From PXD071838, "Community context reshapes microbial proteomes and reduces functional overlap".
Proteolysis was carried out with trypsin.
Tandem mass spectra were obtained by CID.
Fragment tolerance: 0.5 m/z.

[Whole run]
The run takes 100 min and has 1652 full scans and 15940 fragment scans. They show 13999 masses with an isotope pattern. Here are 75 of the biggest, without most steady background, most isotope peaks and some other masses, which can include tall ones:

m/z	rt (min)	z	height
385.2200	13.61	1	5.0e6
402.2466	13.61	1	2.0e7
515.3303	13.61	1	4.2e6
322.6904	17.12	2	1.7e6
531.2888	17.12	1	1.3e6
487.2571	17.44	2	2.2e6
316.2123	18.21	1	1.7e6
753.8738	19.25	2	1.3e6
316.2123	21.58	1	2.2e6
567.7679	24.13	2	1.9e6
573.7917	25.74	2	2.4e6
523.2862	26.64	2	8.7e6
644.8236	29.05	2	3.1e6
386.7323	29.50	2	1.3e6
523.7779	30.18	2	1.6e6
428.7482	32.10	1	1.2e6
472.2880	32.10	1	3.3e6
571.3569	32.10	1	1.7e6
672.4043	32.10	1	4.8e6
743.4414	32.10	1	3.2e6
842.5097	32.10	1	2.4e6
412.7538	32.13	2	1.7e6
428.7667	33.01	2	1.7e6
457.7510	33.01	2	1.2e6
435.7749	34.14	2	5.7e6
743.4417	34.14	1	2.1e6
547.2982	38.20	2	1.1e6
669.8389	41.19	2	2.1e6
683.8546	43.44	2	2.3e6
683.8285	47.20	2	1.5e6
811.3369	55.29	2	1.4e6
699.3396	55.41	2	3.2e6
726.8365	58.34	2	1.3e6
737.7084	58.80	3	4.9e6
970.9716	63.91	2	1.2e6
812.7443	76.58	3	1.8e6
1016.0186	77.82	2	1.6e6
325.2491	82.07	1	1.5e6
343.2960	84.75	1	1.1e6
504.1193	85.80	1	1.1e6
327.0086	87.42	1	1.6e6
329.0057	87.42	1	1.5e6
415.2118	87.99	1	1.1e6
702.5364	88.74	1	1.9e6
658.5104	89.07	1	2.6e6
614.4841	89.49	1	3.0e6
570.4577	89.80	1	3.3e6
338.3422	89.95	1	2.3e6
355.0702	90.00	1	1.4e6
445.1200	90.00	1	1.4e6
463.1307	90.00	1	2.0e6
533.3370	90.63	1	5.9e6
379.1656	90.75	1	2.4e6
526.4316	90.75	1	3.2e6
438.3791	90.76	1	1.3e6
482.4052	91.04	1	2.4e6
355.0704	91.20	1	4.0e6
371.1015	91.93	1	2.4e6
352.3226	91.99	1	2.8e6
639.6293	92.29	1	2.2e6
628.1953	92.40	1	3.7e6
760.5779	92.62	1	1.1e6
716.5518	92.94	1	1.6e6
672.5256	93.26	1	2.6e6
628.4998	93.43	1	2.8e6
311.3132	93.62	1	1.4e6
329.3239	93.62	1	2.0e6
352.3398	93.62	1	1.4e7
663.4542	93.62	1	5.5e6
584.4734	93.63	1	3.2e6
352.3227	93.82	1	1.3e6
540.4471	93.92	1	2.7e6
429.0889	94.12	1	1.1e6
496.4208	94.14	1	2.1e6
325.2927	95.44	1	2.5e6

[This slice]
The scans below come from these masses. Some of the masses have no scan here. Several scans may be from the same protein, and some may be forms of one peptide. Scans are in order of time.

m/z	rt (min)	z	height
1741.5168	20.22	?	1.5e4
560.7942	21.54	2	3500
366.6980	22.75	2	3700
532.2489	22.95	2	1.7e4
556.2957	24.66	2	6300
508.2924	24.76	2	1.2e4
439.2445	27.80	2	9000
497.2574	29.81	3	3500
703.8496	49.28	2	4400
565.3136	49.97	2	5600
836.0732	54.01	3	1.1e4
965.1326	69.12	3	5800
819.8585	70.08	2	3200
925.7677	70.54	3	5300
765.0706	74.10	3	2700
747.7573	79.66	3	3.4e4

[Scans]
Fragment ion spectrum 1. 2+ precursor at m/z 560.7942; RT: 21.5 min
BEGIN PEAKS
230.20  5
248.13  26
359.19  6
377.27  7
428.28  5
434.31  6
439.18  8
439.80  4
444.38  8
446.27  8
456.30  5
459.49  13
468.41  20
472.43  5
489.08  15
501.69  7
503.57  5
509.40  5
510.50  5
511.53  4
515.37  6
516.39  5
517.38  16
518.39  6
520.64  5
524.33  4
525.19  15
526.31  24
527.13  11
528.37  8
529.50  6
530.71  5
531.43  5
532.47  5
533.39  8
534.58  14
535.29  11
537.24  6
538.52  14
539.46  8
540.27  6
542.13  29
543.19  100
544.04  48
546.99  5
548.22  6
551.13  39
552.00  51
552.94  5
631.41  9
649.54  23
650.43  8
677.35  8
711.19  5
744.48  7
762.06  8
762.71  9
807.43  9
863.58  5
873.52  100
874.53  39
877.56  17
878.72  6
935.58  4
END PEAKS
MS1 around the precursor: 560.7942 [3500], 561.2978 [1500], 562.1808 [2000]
Assigned peaks: y2 248.13, y4 434.31, y6 649.54, y7 762.71, y8 877.56, y8^2 439.18, y9^2 489.08, y10^2 517.38, b4 359.19, b5 472.43, b9 873.52, y2-H2O 230.20, y6-H2O 631.41, y7-H2O 744.48, precursor-H2O^2 552.00, y6 iso1 650.43, b9 iso1 874.53, y8 iso1 878.72
Rank 1: SGVDLSKADTK
Estimated probability: 0.85
Other candidates: another sequence or form (prob. 0.15)
Source protein: Oxaloacetate decarboxylase, alpha subunit (SAMN02745229_02299, A0A1M5ZJA4, Butyrivibrio fibrisolvens)

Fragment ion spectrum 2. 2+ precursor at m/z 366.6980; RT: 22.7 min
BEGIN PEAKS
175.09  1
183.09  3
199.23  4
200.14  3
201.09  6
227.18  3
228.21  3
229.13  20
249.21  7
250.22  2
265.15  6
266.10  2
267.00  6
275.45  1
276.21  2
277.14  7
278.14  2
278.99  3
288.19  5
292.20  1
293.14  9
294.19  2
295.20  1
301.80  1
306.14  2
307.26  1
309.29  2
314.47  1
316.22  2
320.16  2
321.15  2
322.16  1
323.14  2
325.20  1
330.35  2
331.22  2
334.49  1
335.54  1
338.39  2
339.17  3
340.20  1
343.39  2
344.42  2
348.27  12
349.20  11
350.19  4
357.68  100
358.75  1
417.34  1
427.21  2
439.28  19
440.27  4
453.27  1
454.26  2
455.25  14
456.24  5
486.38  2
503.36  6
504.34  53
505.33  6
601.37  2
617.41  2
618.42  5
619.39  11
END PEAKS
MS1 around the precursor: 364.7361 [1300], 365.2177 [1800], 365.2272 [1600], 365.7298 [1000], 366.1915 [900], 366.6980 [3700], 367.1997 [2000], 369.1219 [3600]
Assigned peaks: none made
Rank 1: no confident match

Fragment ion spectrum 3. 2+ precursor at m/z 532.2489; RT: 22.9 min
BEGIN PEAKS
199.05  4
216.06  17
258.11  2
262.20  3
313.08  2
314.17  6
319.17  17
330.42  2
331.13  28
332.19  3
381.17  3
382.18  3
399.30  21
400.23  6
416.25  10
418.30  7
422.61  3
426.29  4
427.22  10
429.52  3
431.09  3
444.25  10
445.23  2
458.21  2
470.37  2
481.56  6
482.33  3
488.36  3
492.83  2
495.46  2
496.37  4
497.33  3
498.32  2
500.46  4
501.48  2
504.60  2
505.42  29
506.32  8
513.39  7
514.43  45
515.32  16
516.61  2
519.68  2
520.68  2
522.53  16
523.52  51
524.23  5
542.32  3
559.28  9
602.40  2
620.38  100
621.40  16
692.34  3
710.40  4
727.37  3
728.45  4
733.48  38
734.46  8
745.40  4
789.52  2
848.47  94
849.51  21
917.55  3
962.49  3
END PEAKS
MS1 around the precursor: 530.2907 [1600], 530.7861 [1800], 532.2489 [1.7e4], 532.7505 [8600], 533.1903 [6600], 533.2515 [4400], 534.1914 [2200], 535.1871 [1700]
Assigned peaks: y2 262.20, y3 319.17, y4 418.30, y5 505.42, y6 620.38, y7 733.48, y8 848.47, y9 962.49, b2 216.06, b3 331.13, b4 444.25, b5 559.28, b7 745.40, b9 917.55, y5-NH3 488.36, y6-H2O 602.40, b2-NH3 199.05, b3-H2O 313.08, b3-NH3 314.17, b4-H2O 426.29, b4-NH3 427.22, b5-NH3 542.32, b7-H2O 727.37, b7-NH3 728.45, a4 416.25, precursor-H2O^2 523.52, b4 iso1 445.23, y5 iso1 506.32, y6 iso1 621.40, y7 iso1 734.46, y8 iso1 849.51
Rank 1: TNDIDSVGDK
Estimated probability: 0.99
Source protein: Alanine--tRNA ligase (alaS, A0A1M5ZIY5, Butyrivibrio fibrisolvens)

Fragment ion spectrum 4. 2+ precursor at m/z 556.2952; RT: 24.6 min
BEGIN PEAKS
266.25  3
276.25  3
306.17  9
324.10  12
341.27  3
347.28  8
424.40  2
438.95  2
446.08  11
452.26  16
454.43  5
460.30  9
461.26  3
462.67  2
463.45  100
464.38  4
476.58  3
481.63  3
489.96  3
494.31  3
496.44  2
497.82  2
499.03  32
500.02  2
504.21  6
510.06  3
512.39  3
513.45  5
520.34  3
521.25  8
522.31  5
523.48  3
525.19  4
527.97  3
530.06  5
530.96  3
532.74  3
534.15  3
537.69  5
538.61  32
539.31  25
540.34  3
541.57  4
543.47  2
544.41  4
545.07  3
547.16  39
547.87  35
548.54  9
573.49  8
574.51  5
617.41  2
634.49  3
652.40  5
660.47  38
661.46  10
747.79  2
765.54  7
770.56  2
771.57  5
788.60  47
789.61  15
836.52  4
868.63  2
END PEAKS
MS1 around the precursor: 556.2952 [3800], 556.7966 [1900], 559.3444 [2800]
Assigned peaks: y2 276.25, y3 347.28, y4 460.30, y5 573.49, y6 660.47, y7 788.60, y8^2 463.45, y9^2 499.03, b3 324.10, b4 452.26, b5 539.31, b6 652.40, b7 765.54, b8 836.52, y7-H2O 770.56, b3-H2O 306.17, b5-H2O 521.25, precursor-H2O^2 547.16, y4 iso1 461.26, b5 iso1 540.34, y6 iso1 661.46, y7 iso1 789.61
Rank 1: DAHQSLIATR
Estimated probability: 0.99
Source protein: Oxaloacetate decarboxylase, alpha subunit (SAMN02745229_02299, A0A1M5ZJA4, Butyrivibrio fibrisolvens)

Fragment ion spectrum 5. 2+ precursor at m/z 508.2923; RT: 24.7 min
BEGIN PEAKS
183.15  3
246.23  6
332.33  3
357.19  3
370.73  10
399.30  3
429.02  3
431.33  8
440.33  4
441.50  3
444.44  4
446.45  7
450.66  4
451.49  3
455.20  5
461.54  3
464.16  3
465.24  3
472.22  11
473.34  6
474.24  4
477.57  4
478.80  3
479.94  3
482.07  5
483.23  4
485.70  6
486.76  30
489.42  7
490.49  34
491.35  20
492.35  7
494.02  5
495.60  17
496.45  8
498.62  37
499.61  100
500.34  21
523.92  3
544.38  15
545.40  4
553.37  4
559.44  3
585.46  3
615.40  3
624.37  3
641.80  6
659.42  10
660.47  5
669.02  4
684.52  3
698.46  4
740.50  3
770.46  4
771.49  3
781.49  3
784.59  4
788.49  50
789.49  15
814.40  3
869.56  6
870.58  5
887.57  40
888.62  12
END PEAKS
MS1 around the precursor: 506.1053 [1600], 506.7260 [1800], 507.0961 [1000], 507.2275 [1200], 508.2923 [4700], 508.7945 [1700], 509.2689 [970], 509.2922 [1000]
Assigned peaks: y3 332.33, y4 431.33, y5 544.38, y6 659.42, y7 788.49, y8 887.57, b3 357.19, b4 472.22, b5 585.46, b6 684.52, b4-NH3 455.20, b7-NH3 781.49, precursor-H2O^2 499.61, y5 iso1 545.40, y6 iso1 660.47, y7 iso1 789.49, y8 iso1 888.62
Rank 1: KVEDIVNAK
Estimated probability: 0.99
Source protein: Alanine--tRNA ligase (alaS, A0A1M5ZIY5, Butyrivibrio fibrisolvens)

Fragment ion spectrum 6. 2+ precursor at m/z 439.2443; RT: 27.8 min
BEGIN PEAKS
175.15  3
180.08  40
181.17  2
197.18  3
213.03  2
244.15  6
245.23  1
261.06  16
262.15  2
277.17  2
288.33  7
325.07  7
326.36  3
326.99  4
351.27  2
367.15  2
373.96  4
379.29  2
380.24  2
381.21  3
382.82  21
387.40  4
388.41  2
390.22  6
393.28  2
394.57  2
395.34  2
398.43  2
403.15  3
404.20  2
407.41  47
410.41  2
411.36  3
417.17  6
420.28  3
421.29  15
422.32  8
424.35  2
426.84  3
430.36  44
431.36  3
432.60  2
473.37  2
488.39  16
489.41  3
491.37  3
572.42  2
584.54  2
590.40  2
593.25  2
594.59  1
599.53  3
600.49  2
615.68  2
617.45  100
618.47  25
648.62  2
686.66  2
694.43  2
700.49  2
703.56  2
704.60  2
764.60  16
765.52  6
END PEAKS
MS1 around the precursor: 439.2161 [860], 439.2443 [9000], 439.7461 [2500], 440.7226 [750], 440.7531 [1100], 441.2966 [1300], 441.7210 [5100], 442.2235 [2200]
Assigned peaks: y1 175.15, y2 288.33, y3 387.40, y4 488.39, y5 617.45, y6 764.60, y6^2 382.82, b2 261.06, b3 390.22, b4 491.37, y5-H2O 599.53, precursor-H2O^2 430.36, y4 iso1 489.41, y5 iso1 618.47, y6 iso1 765.52
Rank 1: IM[Oxidation]ETVLR
Estimated probability: 0.99
Source protein: Oxaloacetate decarboxylase, alpha subunit (SAMN02745229_02299, A0A1M5ZJA4, Butyrivibrio fibrisolvens)

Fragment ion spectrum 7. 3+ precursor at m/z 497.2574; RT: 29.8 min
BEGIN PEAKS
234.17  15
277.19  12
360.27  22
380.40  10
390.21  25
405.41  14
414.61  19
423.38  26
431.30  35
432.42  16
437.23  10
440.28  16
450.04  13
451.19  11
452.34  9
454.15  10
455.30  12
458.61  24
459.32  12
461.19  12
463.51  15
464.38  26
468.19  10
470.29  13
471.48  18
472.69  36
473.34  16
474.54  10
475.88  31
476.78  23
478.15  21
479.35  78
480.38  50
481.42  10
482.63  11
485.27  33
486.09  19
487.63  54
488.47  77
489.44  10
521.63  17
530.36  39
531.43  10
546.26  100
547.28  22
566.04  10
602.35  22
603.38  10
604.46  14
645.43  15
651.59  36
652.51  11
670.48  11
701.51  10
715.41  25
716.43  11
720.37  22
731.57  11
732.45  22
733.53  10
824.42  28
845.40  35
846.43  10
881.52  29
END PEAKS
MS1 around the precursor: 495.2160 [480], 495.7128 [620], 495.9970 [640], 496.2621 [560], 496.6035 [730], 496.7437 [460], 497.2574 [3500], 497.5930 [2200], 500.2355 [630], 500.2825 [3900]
Assigned peaks: y3 360.27, y4 431.30, y5 546.26, y6 645.43, y7^2 380.40, y12^2 651.59, b7 731.57, b8 845.40, b8^2 423.38, b9^2 472.69, b11^2 566.04, y5 iso1 547.28, b8 iso1 846.43
Rank 1: TSDKVSLNVDAANR
Estimated probability: 0.99
Source protein: Alanine--tRNA ligase (alaS, A0A1M5ZIY5, Butyrivibrio fibrisolvens)

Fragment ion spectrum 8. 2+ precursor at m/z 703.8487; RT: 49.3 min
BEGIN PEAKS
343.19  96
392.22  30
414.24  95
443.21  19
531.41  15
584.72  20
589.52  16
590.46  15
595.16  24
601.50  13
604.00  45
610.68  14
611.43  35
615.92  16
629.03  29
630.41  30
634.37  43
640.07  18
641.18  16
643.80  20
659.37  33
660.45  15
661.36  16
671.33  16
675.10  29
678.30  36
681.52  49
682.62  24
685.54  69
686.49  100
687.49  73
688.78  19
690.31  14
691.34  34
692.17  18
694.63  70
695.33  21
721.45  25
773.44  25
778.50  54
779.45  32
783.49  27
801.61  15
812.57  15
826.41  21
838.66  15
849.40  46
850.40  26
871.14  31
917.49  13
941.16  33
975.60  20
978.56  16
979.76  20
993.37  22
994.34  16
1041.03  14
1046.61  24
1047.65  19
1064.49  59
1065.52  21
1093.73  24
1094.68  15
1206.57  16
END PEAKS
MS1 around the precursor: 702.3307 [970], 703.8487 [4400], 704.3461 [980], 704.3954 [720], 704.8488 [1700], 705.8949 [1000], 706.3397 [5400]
Assigned peaks: y3 343.19, y4 414.24, y6 634.37, y7 721.45, y8 778.50, y9 849.40, y10 978.56, y12 1206.57, y12^2 604.00, b8 773.44, b10 993.37, b11 1064.49, precursor-H2O^2 694.63, y8 iso1 779.45, y9 iso1 850.40, b10 iso1 994.34, b11 iso1 1065.52
Rank 1: SILDEAGSGYAPAR
Estimated probability: 0.99
Source protein: Uncharacterized protein (SAMN02745229_03103, A0A1M6B9E2, Butyrivibrio fibrisolvens)

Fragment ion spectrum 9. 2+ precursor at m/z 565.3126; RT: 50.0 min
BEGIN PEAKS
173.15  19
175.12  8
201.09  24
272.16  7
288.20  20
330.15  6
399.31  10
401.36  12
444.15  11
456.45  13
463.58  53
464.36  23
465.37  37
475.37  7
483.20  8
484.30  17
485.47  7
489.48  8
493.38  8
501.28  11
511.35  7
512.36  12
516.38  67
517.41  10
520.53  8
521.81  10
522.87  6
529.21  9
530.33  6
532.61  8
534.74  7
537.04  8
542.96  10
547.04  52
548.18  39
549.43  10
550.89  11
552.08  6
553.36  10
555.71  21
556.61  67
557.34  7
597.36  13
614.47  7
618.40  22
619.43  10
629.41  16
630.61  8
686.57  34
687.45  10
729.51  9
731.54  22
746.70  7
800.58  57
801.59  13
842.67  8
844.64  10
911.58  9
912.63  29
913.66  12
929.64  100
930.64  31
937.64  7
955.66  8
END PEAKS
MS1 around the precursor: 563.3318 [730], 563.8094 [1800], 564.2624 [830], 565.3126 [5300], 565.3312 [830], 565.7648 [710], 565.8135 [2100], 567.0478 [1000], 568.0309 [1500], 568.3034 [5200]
Assigned peaks: y1 175.12, y2 288.20, y3 401.36, y4 516.38, y5 629.41, y6 686.57, y7 800.58, y8 929.64, y8^2 465.37, y9^2 521.81, b2 201.09, b3 330.15, b4 444.15, b5 501.28, b6 614.47, b7 729.51, b8 842.67, b9 955.66, y8-H2O 911.58, y8-NH3 912.63, b5-H2O 483.20, b5-NH3 484.30, b6-NH3 597.36, b9-H2O 937.64, a2 173.15, precursor-H2O^2 556.61, b5-NH3 iso1 485.47, y4 iso1 517.41, y5 iso1 630.61, y6 iso1 687.45, y7 iso1 801.59, y8-NH3 iso1 913.66, y8 iso1 930.64
Rank 1: SIENGIDIIR
Estimated probability: 0.99
Source protein: Oxaloacetate decarboxylase, alpha subunit (SAMN02745229_02299, A0A1M5ZJA4, Butyrivibrio fibrisolvens)

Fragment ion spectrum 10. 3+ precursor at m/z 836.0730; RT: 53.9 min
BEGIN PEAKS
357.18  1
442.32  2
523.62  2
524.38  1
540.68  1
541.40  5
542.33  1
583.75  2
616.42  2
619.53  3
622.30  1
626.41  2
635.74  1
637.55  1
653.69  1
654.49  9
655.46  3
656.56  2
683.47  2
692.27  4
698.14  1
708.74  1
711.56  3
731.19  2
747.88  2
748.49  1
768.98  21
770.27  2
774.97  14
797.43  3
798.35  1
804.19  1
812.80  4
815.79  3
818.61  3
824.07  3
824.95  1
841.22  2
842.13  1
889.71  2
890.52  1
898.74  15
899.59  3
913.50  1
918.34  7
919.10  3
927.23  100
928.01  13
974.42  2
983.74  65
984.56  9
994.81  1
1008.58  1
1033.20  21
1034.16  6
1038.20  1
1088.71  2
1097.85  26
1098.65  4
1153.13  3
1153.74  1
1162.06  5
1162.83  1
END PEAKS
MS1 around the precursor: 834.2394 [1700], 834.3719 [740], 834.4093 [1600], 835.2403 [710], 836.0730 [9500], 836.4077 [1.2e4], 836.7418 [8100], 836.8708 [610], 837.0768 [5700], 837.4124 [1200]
Assigned peaks: y5 616.42, y10^2 583.75, y11^2 619.53, y13^2 747.88, y14^2 797.43, y16^2 898.74, y17^2 927.23, y18^2 983.74, y19^2 1033.20, y20^2 1097.85, y21^3 774.97, b4 442.32, b5 541.40, b6 654.49, b7 711.56, y18-H2O^2 974.42, b5 iso1 542.33, b6 iso1 655.46
Rank 1: ALQEVLGDSVEQAGSYQDPDKTR
Estimated probability: 0.99
Source protein: Alanine--tRNA ligase (alaS, A0A1M5ZIY5, Butyrivibrio fibrisolvens)

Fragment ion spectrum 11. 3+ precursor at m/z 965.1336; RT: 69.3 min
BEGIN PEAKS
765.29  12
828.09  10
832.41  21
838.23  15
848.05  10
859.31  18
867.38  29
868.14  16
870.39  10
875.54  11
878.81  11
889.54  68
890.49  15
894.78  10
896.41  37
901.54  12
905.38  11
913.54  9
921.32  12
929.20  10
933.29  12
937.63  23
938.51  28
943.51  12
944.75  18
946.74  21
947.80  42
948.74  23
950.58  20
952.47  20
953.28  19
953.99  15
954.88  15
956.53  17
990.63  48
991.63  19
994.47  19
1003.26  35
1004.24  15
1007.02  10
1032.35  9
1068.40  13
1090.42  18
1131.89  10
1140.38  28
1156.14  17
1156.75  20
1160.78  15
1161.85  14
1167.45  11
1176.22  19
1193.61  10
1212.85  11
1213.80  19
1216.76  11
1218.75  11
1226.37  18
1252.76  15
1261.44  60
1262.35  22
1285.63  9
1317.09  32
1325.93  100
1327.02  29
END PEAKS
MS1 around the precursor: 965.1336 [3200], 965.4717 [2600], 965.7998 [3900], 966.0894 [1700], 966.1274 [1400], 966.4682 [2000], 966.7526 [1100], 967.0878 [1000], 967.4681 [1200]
Assigned peaks: none made
Rank 1: no peptide assigned

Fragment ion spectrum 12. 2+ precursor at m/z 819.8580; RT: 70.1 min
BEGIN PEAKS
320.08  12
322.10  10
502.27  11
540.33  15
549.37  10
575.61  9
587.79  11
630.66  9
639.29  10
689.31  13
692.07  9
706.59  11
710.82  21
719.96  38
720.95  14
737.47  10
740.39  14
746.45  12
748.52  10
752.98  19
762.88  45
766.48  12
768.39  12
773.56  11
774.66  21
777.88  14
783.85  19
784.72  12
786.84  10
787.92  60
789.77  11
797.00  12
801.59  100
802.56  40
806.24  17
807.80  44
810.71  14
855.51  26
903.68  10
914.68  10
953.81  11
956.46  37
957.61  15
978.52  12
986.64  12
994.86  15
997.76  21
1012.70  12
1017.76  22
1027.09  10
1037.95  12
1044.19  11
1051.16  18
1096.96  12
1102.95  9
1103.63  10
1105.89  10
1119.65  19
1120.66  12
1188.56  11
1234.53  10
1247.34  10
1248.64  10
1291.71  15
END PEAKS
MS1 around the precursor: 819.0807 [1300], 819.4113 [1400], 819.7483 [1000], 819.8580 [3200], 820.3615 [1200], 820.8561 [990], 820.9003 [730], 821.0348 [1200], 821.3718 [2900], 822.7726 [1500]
Assigned peaks: y2 322.10, y4 540.33, y6 740.39, y7 855.51, y8 956.46, y9 1119.65, y10 1234.53, y11 1291.71, y12^2 719.96, b5-H2O 502.27, y8 iso1 957.61, y9 iso1 1120.66
Rank 1: EAFGDYTDSLFAM[Oxidation]R
Estimated probability: 0.99
Source protein: Phosphatidylglycerol--prolipoprotein diacylglyceryl transferase (lgt, A0A1M5TV70, Butyrivibrio fibrisolvens)

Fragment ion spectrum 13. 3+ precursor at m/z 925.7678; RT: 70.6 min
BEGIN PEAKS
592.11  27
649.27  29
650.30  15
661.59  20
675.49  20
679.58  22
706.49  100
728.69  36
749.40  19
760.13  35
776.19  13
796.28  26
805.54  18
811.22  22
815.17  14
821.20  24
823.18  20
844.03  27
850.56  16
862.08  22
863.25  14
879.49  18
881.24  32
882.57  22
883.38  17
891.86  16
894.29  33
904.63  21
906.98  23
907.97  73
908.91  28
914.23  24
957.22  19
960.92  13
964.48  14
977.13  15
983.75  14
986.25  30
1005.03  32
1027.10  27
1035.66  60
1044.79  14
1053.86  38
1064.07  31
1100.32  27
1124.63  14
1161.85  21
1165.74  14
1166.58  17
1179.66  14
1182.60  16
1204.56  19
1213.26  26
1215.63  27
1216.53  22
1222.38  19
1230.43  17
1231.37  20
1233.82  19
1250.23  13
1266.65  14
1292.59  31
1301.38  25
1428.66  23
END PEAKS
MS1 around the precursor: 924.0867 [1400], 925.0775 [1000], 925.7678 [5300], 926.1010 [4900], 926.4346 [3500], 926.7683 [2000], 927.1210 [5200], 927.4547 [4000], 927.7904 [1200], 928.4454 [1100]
Assigned peaks: y7 649.27, y8 706.49, b18^2 1035.66, b19^2 1064.07, b7-H2O 776.19, y6 or b5 592.11, y7 iso1 650.30
Rank 1: LFDSETTDGTNWIYQAQVGGSTASAR
Estimated probability: 0.60
Other candidates: another sequence or form (prob. 0.40)
Source protein: SusC/RagA family TonB-linked outer membrane protein (E7101_04225, A0A9D5S6U1, Xylanibacter ruminicola), if the peptide is right

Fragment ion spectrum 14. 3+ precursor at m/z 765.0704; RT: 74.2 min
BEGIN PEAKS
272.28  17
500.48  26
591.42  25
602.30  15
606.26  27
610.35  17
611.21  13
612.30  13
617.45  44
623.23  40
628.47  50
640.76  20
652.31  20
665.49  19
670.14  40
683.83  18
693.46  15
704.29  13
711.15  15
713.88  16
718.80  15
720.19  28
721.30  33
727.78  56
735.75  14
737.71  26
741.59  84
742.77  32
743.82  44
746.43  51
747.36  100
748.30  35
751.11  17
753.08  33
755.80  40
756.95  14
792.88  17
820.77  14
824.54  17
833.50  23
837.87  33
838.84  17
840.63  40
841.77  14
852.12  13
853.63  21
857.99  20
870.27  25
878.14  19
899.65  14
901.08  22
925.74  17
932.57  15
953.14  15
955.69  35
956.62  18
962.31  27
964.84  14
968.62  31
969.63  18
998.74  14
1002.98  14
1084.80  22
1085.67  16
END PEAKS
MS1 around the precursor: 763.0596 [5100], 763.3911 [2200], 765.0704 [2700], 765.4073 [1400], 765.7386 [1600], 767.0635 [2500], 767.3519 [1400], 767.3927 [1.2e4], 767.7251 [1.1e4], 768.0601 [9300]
Assigned peaks: y2 272.28, y4 500.48, y5 628.47, y6 741.59, y7 840.63, y8 955.69, y9 1084.80, y12^2 721.30, y15^2 870.27, y16^3 623.23, b6 612.30, b8 853.63, b9 968.62, b12^2 670.14, b13^2 727.78, b15^2 833.50, b17^2 962.31, b15-H2O^2 824.54, b17-H2O^2 953.14, y6 iso1 742.77, y8 iso1 956.62, b9 iso1 969.63, y9 iso1 1085.67
Rank 1: [Gln->pyro-Glu]-QLSDQGKLDKLEDVLQEVPR
Estimated probability: 0.99
Source protein: Oxaloacetate decarboxylase, alpha subunit (SAMN02745229_02299, A0A1M5ZJA4, Butyrivibrio fibrisolvens)

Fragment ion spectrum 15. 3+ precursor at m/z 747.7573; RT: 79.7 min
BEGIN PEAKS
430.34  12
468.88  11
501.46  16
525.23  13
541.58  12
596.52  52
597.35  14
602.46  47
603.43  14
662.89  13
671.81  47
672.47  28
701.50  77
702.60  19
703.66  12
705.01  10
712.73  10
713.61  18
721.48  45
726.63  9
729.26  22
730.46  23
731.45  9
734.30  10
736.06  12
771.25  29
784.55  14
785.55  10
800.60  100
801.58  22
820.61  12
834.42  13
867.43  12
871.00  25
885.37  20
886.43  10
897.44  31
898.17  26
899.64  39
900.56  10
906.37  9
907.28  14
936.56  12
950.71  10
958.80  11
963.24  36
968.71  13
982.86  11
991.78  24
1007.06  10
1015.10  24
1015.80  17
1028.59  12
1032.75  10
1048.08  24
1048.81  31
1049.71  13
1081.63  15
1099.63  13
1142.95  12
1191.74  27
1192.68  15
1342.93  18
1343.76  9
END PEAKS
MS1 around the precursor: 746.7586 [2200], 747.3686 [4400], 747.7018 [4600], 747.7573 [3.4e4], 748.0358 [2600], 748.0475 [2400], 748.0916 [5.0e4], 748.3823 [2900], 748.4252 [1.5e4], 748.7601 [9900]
Assigned peaks: y4 430.34, y5 501.46, y6 602.46, y7 701.50, y8 800.60, y9 899.64, y18^2 958.80, y19^2 1015.10, b7 784.55, b10 1099.63, b12^2 671.81, b13^2 721.48, b14^2 771.25, b16^2 871.00, b18^2 963.24, b19^2 991.78, b20^2 1048.08, b10-H2O 1081.63, b12-H2O^2 662.89, b17-H2O^2 897.44, b15^2 or y16-H2O^2 820.61, y6 iso1 603.43, y7 iso1 702.60, y8 iso1 801.58, y9 iso1 900.56
Rank 1: IVLEEEATTLNEVVVTALGIK
Estimated probability: 0.99
Source protein: SusC/RagA family TonB-linked outer membrane protein (E7101_04225, A0A9D5S6U1, Xylanibacter ruminicola)

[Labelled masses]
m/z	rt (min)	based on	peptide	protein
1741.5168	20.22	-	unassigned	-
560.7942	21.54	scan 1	SGVDLSKADTK	Oxaloacetate decarboxylase, alpha subunit (A0A1M5ZJA4)
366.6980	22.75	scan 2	unassigned	-
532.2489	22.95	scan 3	TNDIDSVGDK	alaS
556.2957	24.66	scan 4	DAHQSLIATR	Oxaloacetate decarboxylase, alpha subunit (A0A1M5ZJA4)
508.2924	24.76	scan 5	KVEDIVNAK	alaS
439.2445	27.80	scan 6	IM[Oxidation]ETVLR	Oxaloacetate decarboxylase, alpha subunit (A0A1M5ZJA4)
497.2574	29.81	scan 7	TSDKVSLNVDAANR	alaS
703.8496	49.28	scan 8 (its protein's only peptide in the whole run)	SILDEAGSGYAPAR	Uncharacterized protein (A0A1M6B9E2) (rests on one peptide)
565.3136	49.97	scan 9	SIENGIDIIR	Oxaloacetate decarboxylase, alpha subunit (A0A1M5ZJA4)
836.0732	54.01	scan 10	ALQEVLGDSVEQAGSYQDPDKTR	alaS
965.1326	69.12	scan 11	unassigned	-
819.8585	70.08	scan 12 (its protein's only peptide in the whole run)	EAFGDYTDSLFAM[Oxidation]R	lgt (rests on one peptide)
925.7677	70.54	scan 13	LFDSETTDGTNWIYQAQVGGSTASAR (uncertain)	SusC/RagA family TonB-linked outer membrane protein (A0A9D5S6U1), if the peptide is right
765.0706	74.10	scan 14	[Gln->pyro-Glu]-QLSDQGKLDKLEDVLQEVPR	Oxaloacetate decarboxylase, alpha subunit (A0A1M5ZJA4)
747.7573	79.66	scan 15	IVLEEEATTLNEVVVTALGIK	SusC/RagA family TonB-linked outer membrane protein (A0A9D5S6U1)

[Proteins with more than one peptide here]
- Scans 1, 4, 6, 9 and 14: 5 peptides of Oxaloacetate decarboxylase, alpha subunit (SAMN02745229_02299, A0A1M5ZJA4, Butyrivibrio fibrisolvens). These scans cover residues 11-27, 110-119, 315-334 and 454-464 of its 470 residues.
- Scans 3, 5, 7 and 10: 4 peptides of Alanine--tRNA ligase (alaS, A0A1M5ZIY5, Butyrivibrio fibrisolvens). These scans cover residues 72-81, 551-564, 580-602 and 618-626 of its 884 residues.